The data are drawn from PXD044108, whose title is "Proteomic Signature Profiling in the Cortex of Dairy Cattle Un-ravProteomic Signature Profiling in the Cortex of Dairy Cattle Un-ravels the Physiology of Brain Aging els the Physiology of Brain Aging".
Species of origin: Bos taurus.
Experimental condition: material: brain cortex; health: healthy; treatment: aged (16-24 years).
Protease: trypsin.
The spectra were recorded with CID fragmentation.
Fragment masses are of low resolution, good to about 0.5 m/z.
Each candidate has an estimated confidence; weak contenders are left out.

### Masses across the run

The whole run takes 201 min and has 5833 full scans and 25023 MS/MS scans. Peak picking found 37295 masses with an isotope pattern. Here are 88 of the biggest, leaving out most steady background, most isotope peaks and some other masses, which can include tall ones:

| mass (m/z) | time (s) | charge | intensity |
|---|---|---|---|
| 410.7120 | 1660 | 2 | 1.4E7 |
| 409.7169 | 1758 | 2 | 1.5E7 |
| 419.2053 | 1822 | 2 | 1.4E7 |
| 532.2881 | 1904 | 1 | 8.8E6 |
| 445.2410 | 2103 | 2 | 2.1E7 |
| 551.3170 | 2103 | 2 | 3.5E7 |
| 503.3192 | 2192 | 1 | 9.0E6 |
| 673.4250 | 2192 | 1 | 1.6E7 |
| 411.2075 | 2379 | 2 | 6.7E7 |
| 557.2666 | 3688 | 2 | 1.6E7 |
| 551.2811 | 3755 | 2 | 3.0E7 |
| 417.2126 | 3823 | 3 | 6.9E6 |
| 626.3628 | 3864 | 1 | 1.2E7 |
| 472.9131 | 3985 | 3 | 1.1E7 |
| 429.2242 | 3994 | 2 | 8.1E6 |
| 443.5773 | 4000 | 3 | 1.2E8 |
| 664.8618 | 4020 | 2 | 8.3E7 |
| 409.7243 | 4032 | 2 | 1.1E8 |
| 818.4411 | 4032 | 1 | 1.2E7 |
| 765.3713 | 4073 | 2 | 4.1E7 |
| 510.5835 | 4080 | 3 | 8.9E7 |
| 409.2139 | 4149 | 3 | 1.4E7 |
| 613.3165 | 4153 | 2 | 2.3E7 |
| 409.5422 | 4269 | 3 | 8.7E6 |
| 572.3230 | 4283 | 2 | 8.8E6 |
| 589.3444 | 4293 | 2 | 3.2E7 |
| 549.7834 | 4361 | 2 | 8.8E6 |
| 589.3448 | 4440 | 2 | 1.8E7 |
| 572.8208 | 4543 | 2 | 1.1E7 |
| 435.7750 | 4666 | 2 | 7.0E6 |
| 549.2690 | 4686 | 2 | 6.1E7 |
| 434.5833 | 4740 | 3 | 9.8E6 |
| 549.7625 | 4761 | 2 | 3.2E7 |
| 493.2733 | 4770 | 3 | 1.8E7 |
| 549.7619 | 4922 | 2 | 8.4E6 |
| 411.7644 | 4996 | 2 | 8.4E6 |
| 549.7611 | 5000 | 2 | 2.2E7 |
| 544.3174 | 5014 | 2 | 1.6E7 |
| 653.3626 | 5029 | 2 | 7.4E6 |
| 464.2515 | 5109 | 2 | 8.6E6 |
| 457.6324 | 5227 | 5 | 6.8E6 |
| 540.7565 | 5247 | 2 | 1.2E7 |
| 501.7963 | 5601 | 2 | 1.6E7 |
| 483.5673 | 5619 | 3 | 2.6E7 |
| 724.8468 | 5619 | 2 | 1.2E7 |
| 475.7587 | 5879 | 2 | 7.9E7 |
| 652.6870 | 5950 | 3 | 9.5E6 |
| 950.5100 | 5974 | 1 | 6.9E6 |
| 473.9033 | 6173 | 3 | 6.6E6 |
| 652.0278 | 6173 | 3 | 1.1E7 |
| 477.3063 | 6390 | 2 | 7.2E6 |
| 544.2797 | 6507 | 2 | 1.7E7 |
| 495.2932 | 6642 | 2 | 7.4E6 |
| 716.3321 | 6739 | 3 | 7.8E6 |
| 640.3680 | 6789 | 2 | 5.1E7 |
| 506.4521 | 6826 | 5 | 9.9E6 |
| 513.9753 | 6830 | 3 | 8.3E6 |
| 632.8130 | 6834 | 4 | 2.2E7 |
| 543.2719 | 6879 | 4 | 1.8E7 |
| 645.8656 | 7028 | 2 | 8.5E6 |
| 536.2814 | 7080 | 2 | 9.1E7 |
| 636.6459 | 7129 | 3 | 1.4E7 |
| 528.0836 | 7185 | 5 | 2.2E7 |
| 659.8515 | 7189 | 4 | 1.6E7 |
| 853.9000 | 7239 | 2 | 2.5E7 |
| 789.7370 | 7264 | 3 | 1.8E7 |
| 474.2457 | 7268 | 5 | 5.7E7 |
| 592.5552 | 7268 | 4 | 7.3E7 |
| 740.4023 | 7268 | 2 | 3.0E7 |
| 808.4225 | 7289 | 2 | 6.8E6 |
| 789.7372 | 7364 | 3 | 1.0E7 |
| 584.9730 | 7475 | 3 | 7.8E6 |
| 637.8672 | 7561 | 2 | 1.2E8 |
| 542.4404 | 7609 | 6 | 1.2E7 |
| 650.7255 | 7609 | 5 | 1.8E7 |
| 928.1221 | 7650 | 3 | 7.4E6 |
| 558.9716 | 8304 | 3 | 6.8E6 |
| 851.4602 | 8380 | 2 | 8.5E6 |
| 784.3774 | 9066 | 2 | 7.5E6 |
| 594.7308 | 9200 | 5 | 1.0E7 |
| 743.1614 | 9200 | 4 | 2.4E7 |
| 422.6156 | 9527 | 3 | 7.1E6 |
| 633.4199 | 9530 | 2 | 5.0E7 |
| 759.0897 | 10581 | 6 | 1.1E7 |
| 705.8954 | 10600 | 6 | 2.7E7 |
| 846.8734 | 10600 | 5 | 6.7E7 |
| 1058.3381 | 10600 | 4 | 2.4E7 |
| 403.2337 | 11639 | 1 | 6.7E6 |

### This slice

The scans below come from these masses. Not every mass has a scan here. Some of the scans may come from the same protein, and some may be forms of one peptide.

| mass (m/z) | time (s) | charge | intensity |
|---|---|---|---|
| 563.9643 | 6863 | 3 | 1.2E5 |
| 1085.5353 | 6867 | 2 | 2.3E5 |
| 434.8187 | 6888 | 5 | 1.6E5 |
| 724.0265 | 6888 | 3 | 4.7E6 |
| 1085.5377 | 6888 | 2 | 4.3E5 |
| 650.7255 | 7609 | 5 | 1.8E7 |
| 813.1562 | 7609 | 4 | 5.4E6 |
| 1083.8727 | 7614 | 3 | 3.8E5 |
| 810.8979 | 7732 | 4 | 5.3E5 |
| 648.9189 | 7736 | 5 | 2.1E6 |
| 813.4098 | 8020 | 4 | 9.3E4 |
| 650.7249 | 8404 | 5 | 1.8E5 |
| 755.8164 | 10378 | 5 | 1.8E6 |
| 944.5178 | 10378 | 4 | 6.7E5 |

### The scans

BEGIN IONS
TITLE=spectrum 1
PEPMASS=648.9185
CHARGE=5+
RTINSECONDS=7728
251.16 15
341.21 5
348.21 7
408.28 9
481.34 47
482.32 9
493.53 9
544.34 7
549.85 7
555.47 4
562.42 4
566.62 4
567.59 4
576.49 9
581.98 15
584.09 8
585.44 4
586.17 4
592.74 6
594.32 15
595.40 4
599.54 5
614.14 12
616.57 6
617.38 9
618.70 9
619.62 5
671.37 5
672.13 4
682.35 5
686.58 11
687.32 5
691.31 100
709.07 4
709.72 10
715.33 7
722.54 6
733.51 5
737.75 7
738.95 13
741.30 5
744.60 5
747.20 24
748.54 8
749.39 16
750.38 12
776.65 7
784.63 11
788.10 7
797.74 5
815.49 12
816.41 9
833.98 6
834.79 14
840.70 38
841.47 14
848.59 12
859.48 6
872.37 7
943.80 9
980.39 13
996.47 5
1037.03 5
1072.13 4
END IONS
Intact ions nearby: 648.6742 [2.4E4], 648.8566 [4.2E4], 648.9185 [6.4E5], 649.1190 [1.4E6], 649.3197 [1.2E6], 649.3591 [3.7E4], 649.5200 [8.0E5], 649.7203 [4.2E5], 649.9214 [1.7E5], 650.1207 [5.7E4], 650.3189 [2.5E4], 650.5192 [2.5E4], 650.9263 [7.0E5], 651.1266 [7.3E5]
Ions assigned:
251.16 b2
348.21 b3-H2O
408.28 y3
481.34 b4
482.32 b4 13C
493.53 y8++
581.98 y14+++
585.44 b11++
594.32 b5
595.40 b5 13C
614.14 y10++
617.38 y5-NH3
671.37 y11++
691.31 y17+++
722.54 b6
738.95 y19+++
749.39 y6
815.49 y13++ or y21-H2O+++
840.70 y22+++
848.59 y7
980.39 y16++
Putative peptide: HLDDLKGTFAALSELHC[Trioxidation]DKLHVDPENFK (strong, 85%)

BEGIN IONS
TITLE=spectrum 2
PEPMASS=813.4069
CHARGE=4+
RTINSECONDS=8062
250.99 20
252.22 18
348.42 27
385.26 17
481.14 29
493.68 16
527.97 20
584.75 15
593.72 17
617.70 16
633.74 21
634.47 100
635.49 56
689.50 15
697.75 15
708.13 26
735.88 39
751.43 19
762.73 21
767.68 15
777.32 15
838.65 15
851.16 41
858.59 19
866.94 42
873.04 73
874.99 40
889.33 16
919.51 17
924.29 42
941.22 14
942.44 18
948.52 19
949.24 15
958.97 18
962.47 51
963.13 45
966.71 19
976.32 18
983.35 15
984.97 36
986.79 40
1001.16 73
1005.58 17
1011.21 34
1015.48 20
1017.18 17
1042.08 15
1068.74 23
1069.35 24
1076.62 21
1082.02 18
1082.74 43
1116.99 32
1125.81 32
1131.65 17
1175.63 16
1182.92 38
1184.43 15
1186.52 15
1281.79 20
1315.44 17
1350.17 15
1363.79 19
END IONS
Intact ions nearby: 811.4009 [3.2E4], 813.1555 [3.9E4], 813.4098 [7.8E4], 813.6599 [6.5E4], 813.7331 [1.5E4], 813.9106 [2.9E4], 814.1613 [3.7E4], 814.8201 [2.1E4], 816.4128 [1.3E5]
Ions assigned:
873.04 b23+++
874.99 b16++
924.29 y24+++
948.52 b25+++
984.97 y16++
986.79 y8 or b26+++
1001.16 y26+++
1076.62 b19++
1186.52 y20++
Putative peptide: HLDDLKGTFAALSELHC[Carbamidomethyl]DKLHVDPEN[Deamidated]FK (weak, 55%) or HLDDLKGTFAALSELHC[Carbamidomethyl]DKLHVDPENFK at M+1 (very weak, 15%)

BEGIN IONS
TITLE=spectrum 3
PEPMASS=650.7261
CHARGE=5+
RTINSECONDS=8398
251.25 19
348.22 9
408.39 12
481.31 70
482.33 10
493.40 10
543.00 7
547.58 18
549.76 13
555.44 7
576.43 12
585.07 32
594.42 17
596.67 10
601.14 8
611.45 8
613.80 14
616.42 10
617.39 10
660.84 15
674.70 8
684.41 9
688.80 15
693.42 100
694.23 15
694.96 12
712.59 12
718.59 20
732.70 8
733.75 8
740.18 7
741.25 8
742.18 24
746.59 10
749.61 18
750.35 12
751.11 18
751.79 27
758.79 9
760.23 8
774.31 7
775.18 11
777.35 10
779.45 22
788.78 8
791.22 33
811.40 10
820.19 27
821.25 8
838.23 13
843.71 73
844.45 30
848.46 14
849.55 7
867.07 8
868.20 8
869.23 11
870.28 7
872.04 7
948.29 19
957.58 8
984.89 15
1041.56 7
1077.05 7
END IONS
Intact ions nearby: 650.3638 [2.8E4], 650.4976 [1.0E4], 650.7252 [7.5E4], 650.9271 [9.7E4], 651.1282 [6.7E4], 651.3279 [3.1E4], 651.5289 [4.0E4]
Relative to scan 1, the neutral mass is about 9.04 Da heavier. Shared peaks include that scan's b2, b4, b5, y3, y7 and y8++. Shifted by that mass, divided by the ion's charge: scan 1's y14+++ to 585.07, y16++ to 984.89, y22+++ to 843.71.
Ions assigned:
251.25 b2
348.22 b3-H2O
408.39 y3
481.31 b4
482.33 b4 13C
493.40 y8++
585.07 y14+++
594.42 b5
616.42 y5-H2O
617.39 y5-NH3
779.45 b7
791.22 y20+++
820.19 y13++
843.71 y22+++
848.46 y7
849.55 y7 13C
984.89 y16++
Putative peptide: HLDDLKGTFAALSELHC[Carbamidomethyl]DKLHVDPENFK (very strong, 99%)

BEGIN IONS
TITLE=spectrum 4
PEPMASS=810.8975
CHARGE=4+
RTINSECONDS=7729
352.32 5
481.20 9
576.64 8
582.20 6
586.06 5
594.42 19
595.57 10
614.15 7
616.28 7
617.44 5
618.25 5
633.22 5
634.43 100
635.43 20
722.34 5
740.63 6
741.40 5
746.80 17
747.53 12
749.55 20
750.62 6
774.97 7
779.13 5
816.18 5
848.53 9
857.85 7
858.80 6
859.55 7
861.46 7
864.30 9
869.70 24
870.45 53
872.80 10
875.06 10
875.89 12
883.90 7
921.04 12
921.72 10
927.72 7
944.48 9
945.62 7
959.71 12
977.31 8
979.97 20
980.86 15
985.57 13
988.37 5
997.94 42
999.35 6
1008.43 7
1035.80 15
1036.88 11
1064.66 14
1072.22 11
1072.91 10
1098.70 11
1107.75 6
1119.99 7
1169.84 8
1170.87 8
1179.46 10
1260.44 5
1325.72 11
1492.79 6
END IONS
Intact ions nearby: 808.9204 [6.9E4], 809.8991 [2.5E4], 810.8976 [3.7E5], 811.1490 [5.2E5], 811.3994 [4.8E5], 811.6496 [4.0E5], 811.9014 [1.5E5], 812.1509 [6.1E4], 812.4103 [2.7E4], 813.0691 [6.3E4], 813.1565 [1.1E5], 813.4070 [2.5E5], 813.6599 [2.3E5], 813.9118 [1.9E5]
The same neutral mass as scan 1, at another charge and at about the same time. Recurring here: scan 1's b4, b5, y6, y7, y10++ and y16++.
Ions assigned:
481.20 b4
594.42 b5
595.57 b5 13C
614.15 y10++
634.43 y5
635.43 y5 13C
749.55 y6
750.62 y6 13C
848.53 y7
875.06 b16++
921.04 y24+++
927.72 y15-H2O++
979.97 y16++
985.57 y8
997.94 y26+++
1072.22 y18++ or b19++
1098.70 y9 or b10
1107.75 y19++
1169.84 b11
1260.44 y22++
1492.79 y12
Putative peptide: HLDDLKGTFAALSELHC[Trioxidation]DKLHVDPENFK (strong, 85%)

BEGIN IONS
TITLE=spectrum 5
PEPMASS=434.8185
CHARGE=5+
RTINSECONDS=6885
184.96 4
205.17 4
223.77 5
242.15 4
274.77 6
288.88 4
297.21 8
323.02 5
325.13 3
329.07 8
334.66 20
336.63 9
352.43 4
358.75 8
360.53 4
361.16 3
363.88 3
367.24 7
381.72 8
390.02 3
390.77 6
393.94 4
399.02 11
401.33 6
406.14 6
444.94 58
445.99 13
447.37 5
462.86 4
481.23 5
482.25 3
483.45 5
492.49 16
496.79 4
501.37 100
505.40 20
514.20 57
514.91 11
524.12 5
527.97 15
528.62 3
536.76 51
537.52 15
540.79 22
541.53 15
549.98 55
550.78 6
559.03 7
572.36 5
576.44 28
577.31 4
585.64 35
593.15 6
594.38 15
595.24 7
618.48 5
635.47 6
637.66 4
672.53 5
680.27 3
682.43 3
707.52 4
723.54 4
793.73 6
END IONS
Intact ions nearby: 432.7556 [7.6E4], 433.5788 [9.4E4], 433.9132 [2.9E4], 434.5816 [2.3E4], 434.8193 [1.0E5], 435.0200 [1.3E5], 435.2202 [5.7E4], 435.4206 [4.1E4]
Against scan 3, this peptide measures about 1079.54 Da lighter. The peaks in common include that scan's b4 and b5. Moved by the same mass, divided by the ion's charge: scan 3's y16++ to 444.94 (y7++ here).
Ions assigned:
336.63 y5++
444.94 y7++
481.23 b4
501.37 y8++
505.40 b9-H2O++
514.20 b9++
527.97 y9-H2O++
536.76 y9++
540.79 b10-H2O++
549.98 b10++
576.44 b11-H2O++ or b5-H2O
585.64 b11++
594.38 b5
595.24 b5 13C
Putative peptide: HLDDLKGTFAALSELHC[Carbamidomethyl]DK (very strong, 99%)

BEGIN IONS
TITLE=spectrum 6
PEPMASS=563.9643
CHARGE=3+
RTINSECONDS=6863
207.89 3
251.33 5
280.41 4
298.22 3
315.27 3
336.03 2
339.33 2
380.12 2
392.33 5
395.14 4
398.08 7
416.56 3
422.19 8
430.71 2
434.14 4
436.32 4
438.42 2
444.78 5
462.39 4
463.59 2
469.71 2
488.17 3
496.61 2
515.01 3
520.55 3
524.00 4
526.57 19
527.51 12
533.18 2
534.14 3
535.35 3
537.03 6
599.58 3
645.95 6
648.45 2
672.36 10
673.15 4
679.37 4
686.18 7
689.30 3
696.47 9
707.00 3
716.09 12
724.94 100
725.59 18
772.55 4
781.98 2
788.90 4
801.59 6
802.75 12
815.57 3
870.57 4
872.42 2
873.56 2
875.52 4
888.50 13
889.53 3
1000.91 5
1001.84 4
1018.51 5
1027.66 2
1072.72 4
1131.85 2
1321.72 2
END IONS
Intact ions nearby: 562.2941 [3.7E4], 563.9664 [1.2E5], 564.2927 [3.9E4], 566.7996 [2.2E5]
Ions assigned:
422.19 y3
526.57 y14+++
537.03 y9++
645.95 y11++
672.36 y5
696.47 y12++
716.09 y13-H2O++
724.94 y13++
772.55 b14++
801.59 y6
802.75 b8
888.50 y7
1072.72 y9
1131.85 b11
Putative peptide: LKGTFAALSELHC[Carbamidomethyl]DK (very strong, 99%)

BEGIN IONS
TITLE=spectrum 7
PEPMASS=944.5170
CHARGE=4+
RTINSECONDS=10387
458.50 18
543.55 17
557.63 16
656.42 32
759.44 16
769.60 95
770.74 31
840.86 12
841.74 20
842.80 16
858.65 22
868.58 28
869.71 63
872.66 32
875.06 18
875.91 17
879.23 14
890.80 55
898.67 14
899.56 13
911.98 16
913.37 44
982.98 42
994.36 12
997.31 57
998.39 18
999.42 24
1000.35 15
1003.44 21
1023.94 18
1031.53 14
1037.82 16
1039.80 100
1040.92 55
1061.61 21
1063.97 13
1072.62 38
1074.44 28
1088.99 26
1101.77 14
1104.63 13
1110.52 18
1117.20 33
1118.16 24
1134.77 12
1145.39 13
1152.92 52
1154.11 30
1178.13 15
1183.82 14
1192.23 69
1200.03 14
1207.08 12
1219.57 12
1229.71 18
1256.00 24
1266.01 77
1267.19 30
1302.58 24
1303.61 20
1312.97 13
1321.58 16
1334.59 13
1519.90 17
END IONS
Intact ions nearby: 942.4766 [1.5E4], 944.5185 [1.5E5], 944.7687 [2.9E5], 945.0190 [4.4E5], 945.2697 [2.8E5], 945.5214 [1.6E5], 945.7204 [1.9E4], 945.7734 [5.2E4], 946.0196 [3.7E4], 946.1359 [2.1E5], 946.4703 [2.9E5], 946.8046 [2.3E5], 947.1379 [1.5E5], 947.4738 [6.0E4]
Ions assigned:
458.50 y4
557.63 y5
656.42 y6
759.44 b8-H2O
769.60 y7
770.74 y7 13C
868.58 y8
872.66 b9-H2O
890.80 b16++ or b9
982.98 y9
1039.80 y10
1040.92 y10 13C
1072.62 y28+++
1134.77 y11-H2O
1152.92 y11
1154.11 y11 13C
1256.00 b22++
1266.01 y12
1267.19 y12 13C
1302.58 b12
1303.61 b12 13C
Putative peptide: GTFAALSELHC[Carbamidomethyl]DKLHVDPENFKLLGNVLVVVLAR (strong, 90%)

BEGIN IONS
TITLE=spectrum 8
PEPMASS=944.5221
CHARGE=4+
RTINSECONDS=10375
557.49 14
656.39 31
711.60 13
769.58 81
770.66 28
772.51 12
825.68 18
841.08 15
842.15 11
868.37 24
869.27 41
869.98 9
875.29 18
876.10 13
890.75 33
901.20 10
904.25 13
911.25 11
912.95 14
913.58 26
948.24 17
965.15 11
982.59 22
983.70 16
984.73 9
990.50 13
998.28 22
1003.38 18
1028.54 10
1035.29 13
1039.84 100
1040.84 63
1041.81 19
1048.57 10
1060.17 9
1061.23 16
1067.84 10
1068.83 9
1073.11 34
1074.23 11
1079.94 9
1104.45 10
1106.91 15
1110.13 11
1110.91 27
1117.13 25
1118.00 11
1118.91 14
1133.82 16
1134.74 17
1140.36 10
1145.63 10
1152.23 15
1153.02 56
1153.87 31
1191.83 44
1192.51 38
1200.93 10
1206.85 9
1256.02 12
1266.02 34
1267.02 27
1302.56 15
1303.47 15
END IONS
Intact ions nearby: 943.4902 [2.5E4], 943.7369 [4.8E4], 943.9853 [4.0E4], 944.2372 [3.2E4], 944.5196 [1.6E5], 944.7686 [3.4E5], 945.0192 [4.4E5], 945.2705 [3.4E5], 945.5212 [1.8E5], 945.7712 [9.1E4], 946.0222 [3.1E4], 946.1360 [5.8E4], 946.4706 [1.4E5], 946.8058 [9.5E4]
Same precursor as scan 7 and at about the same time. Shared peaks include that scan's b22++, y5, y6, y7, y9, y10, y11 and y12.
Ions assigned:
557.49 y5
656.39 y6
769.58 y7
770.66 y7 13C
772.51 b14++
841.08 b15++
890.75 b16++ or b9
948.24 b17++
982.59 y9
983.70 y9 13C
1039.84 y10
1040.84 y10 13C
1048.57 y19++
1061.23 b19++
1117.13 y20++
1153.02 y11
1153.87 y11 13C
1191.83 b21++
1256.02 b22++
1266.02 y12
1267.02 y12 13C
1302.56 b12
Putative peptide: GTFAALSELHC[Carbamidomethyl]DKLHVDPENFKLLGNVLVVVLAR (strong, 90%)

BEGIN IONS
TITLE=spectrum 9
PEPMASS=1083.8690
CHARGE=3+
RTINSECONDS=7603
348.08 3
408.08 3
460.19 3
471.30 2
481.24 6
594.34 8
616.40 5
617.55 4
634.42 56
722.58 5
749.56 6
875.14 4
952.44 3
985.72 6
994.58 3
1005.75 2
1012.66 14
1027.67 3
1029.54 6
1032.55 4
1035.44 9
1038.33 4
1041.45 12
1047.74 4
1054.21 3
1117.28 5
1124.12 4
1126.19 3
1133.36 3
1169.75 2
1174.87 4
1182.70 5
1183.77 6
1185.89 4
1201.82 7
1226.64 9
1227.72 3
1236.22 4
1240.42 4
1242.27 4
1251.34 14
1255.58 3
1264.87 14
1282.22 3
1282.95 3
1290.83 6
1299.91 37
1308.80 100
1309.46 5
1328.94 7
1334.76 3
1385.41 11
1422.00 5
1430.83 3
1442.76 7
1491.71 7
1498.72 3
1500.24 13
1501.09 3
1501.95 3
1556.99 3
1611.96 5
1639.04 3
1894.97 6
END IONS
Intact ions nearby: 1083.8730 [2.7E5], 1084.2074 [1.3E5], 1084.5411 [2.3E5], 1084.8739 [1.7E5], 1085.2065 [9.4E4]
Compared with scan 4, this peptide measures about 9.02 Da heavier. The peaks in common include scan 4's b4, b5, b11, b16++, y5, y6 and y8. Shifted by that mass, divided by the ion's charge: scan 4's y12 to 1501.95, y22++ to 1264.87.
Ions assigned:
481.24 b4
594.34 b5
616.40 y5-H2O
634.42 y5
722.58 b6
749.56 y6
875.14 b16++
985.72 y8
1012.66 b18++
1027.67 b9
1035.44 b27+++
1041.45 y17++
1133.36 b20++
1169.75 b11
1185.89 y20++
1201.82 b21++
1226.64 y10
1227.72 y10 13C
1236.22 y21++
1251.34 b22++
1264.87 y22++
1299.91 b23-H2O++
1308.80 b23++
1328.94 y23++
1385.41 y24++
1422.00 b25++
1442.76 y25++
1498.72 b14
1500.24 y26++
1501.95 y12
1556.99 y27++
1611.96 b15
Putative peptide: HLDDLKGTFAALSELHC[Carbamidomethyl]DKLHVDPENFK (very strong, 99%)

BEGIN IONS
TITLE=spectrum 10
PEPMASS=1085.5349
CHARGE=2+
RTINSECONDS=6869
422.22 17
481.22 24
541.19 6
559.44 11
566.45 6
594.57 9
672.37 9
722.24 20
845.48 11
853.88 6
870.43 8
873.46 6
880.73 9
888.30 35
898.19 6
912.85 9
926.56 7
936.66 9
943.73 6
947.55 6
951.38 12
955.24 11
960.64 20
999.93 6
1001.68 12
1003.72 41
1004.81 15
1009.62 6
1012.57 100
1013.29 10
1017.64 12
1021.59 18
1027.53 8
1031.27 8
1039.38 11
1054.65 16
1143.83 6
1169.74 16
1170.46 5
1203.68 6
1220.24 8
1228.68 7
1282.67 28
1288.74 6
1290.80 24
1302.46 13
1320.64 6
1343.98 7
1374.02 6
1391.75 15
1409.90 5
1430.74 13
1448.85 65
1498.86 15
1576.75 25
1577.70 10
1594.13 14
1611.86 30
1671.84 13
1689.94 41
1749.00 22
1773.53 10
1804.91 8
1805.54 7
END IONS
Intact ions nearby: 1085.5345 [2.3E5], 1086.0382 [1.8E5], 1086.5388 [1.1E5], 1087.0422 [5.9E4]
Compared with scan 6, the neutral mass is about 480.18 Da heavier. The peaks in common include scan 6's y3, y5 and y7. Shifted by that mass, divided by the ion's charge: that scan's b8 to 1282.67 (b12 here), b11 to 1611.86 (b15 here), b14++ to 1012.57 (b18++ here).
Ions assigned:
422.22 y3
481.22 b4
559.44 y4
566.45 a5
594.57 b5
672.37 y5
722.24 b6
845.48 y15++
870.43 y7-H2O
880.73 b8
888.30 y7
955.24 b17++
960.64 y17++
1001.68 y8
1003.72 b18-H2O++
1009.62 b9-H2O
1012.57 b18++
1027.53 b9
1054.65 y9-H2O
1143.83 y10
1169.74 b11
1282.67 b12
1290.80 y11
1391.75 y12
1430.74 y13-H2O
1448.85 y13
1498.86 b14
1576.75 y14
1577.70 y14 13C
1611.86 b15
1671.84 y15-H2O
1689.94 y15
1749.00 b16
1804.91 y16
Putative peptide: HLDDLKGTFAALSELHC[Carbamidomethyl]DK (very strong, 99%)

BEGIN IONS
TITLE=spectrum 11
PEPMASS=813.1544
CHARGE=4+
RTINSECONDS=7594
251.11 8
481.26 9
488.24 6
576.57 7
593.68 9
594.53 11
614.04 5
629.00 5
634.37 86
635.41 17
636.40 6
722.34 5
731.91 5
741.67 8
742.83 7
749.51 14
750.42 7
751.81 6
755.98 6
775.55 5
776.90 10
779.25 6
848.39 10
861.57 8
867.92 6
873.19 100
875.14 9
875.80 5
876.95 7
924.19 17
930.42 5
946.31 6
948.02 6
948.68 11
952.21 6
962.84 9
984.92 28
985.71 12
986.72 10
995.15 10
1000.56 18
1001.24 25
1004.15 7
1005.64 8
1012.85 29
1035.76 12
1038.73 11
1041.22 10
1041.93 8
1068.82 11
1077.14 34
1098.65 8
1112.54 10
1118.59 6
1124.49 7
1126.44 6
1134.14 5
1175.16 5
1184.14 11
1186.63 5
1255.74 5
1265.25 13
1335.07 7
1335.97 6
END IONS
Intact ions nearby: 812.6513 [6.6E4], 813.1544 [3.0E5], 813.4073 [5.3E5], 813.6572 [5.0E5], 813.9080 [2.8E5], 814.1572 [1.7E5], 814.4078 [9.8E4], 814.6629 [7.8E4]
Same neutral mass as scan 9, in a different charge state and at about the same time. Shared peaks include that scan's b4, b5, b6, b16++, b18++, y5, y6 and y17++.
Ions assigned:
251.11 b2
481.26 b4
594.53 b5
614.04 y10++
634.37 y5
635.41 y5 13C
722.34 b6
749.51 y6
750.42 y6 13C
848.39 y7
873.19 b23+++
875.14 b16++
924.19 y24+++
984.92 y16++
1012.85 b18++
1041.22 y17++
1112.54 y19++
Putative peptide: HLDDLKGTFAALSELHC[Carbamidomethyl]DKLHVDPENFK (very strong, 99%)

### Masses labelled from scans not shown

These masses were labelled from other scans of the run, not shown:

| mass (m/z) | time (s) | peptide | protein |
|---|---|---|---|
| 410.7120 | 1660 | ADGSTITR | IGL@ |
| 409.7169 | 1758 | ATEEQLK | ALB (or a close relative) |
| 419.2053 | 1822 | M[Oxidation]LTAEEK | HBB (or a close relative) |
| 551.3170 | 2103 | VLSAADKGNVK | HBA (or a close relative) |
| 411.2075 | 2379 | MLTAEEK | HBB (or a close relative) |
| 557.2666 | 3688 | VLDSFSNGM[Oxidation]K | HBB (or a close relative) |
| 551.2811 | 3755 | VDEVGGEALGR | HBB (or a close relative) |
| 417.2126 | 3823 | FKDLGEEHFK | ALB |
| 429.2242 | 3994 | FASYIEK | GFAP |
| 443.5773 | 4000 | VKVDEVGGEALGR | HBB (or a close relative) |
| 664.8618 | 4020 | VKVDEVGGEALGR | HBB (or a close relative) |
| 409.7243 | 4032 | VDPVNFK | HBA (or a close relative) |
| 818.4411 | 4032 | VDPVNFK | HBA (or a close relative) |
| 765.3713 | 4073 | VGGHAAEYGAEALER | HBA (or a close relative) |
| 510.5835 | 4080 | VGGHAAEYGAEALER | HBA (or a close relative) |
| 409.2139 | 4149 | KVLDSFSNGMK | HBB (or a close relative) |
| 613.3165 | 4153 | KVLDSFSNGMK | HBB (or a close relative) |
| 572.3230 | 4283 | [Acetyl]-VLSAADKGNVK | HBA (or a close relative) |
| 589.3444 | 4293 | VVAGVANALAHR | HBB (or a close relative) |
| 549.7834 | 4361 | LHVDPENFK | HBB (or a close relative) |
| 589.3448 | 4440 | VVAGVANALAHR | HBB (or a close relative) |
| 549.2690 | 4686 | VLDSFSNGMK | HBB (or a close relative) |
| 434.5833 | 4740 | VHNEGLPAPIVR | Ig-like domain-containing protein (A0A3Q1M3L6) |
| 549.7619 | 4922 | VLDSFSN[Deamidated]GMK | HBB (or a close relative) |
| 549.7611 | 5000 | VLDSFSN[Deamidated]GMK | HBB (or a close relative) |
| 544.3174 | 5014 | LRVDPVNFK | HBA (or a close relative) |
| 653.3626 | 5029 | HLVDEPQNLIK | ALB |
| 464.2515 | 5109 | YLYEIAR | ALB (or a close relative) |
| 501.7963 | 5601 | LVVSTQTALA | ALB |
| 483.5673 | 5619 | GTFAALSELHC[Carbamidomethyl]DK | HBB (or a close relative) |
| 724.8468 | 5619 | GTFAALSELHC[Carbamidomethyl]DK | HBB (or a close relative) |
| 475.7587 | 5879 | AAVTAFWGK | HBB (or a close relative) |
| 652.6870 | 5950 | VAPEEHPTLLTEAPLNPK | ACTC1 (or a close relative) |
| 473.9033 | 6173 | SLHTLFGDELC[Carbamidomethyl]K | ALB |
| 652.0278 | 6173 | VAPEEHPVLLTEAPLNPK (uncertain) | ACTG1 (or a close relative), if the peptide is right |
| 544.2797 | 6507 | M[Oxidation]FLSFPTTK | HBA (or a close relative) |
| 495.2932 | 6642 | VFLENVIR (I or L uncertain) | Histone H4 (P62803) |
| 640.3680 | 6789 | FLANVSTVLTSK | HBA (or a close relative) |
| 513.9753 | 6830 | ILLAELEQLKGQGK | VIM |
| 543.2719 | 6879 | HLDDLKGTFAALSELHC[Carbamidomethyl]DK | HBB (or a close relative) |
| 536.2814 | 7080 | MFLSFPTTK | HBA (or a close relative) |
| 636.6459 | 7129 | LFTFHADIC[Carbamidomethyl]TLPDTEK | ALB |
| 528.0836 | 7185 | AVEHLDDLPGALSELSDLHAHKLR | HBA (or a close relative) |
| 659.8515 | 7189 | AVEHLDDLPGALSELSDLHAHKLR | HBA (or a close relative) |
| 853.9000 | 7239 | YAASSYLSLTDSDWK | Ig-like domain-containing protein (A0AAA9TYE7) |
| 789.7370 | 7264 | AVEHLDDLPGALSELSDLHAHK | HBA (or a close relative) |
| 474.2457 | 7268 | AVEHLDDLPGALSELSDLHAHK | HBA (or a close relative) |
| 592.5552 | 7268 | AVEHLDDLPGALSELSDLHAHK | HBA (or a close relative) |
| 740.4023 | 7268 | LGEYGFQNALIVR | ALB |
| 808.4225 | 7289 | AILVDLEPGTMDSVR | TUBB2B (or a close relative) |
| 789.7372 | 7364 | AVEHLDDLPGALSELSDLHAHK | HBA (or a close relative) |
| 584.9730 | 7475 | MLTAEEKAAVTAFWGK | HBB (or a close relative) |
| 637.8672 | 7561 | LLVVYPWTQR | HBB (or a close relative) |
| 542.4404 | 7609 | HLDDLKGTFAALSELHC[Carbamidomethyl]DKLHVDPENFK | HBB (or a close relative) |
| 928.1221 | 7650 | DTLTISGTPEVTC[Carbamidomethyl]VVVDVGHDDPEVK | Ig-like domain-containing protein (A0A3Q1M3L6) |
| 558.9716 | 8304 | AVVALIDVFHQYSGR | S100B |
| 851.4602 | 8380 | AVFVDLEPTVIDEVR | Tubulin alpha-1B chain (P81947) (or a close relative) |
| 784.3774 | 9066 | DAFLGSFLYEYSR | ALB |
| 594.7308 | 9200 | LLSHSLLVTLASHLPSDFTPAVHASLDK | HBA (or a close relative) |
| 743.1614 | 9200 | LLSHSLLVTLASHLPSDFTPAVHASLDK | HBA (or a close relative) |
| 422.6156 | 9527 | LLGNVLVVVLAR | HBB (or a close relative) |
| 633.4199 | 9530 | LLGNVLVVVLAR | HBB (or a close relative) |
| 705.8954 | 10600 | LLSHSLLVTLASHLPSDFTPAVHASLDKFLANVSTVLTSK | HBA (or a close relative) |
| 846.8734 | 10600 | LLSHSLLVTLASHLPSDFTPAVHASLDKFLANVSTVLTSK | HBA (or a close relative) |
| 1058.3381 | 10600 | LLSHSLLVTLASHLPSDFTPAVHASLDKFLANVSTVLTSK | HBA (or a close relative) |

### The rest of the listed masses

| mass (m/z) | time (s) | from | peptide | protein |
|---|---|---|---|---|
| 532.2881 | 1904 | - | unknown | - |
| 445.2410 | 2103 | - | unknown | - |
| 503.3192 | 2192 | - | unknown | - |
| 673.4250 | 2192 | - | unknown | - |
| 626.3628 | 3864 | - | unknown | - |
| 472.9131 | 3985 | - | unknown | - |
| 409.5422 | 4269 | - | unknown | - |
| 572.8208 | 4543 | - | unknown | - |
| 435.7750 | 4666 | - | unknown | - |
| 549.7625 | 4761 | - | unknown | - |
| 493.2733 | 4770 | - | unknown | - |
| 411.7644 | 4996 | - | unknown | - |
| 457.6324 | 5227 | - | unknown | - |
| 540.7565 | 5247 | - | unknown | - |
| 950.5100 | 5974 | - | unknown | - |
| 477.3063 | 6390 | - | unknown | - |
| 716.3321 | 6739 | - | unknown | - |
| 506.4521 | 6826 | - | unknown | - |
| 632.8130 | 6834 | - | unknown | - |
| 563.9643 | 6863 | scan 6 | LKGTFAALSELHC[Carbamidomethyl]DK | HBB (or a close relative) |
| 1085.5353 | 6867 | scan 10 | HLDDLKGTFAALSELHC[Carbamidomethyl]DK | HBB (or a close relative) |
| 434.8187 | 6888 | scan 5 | HLDDLKGTFAALSELHC[Carbamidomethyl]DK | HBB (or a close relative) |
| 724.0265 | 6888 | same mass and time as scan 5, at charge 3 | HLDDLKGTFAALSELHC[Carbamidomethyl]DK | HBB (or a close relative) |
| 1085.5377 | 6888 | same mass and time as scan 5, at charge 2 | HLDDLKGTFAALSELHC[Carbamidomethyl]DK | HBB (or a close relative) |
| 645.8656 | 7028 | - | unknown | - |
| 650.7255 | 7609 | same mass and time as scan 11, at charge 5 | HLDDLKGTFAALSELHC[Carbamidomethyl]DKLHVDPENFK | HBB (or a close relative) |
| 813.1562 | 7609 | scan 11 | HLDDLKGTFAALSELHC[Carbamidomethyl]DKLHVDPENFK | HBB (or a close relative) |
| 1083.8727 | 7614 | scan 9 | HLDDLKGTFAALSELHC[Carbamidomethyl]DKLHVDPENFK | HBB (or a close relative) |
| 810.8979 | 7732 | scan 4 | HLDDLKGTFAALSELHC[Trioxidation]DKLHVDPENFK | HBB (or a close relative) |
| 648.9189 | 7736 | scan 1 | HLDDLKGTFAALSELHC[Trioxidation]DKLHVDPENFK | HBB (or a close relative) |
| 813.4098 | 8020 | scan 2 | HLDDLKGTFAALSELHC[Carbamidomethyl]DKLHVDPEN[Deamidated]FK (uncertain) | HBB (or a close relative), if the peptide is right |
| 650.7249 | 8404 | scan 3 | HLDDLKGTFAALSELHC[Carbamidomethyl]DKLHVDPENFK | HBB (or a close relative) |
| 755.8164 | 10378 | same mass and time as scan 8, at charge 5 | GTFAALSELHC[Carbamidomethyl]DKLHVDPENFKLLGNVLVVVLAR | HBB (or a close relative) |
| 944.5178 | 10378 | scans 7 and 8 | GTFAALSELHC[Carbamidomethyl]DKLHVDPENFKLLGNVLVVVLAR | HBB (or a close relative) |
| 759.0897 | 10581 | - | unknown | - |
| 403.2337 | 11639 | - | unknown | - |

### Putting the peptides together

- Scans 1, 3, 4, 5, 6, 7, 8, 9, 10 and 11: 4 peptides of Hemoglobin subunit beta (HBB, P02070). These scans cover residues 76-115 of its 145 residues. Scan 2 may belong here too.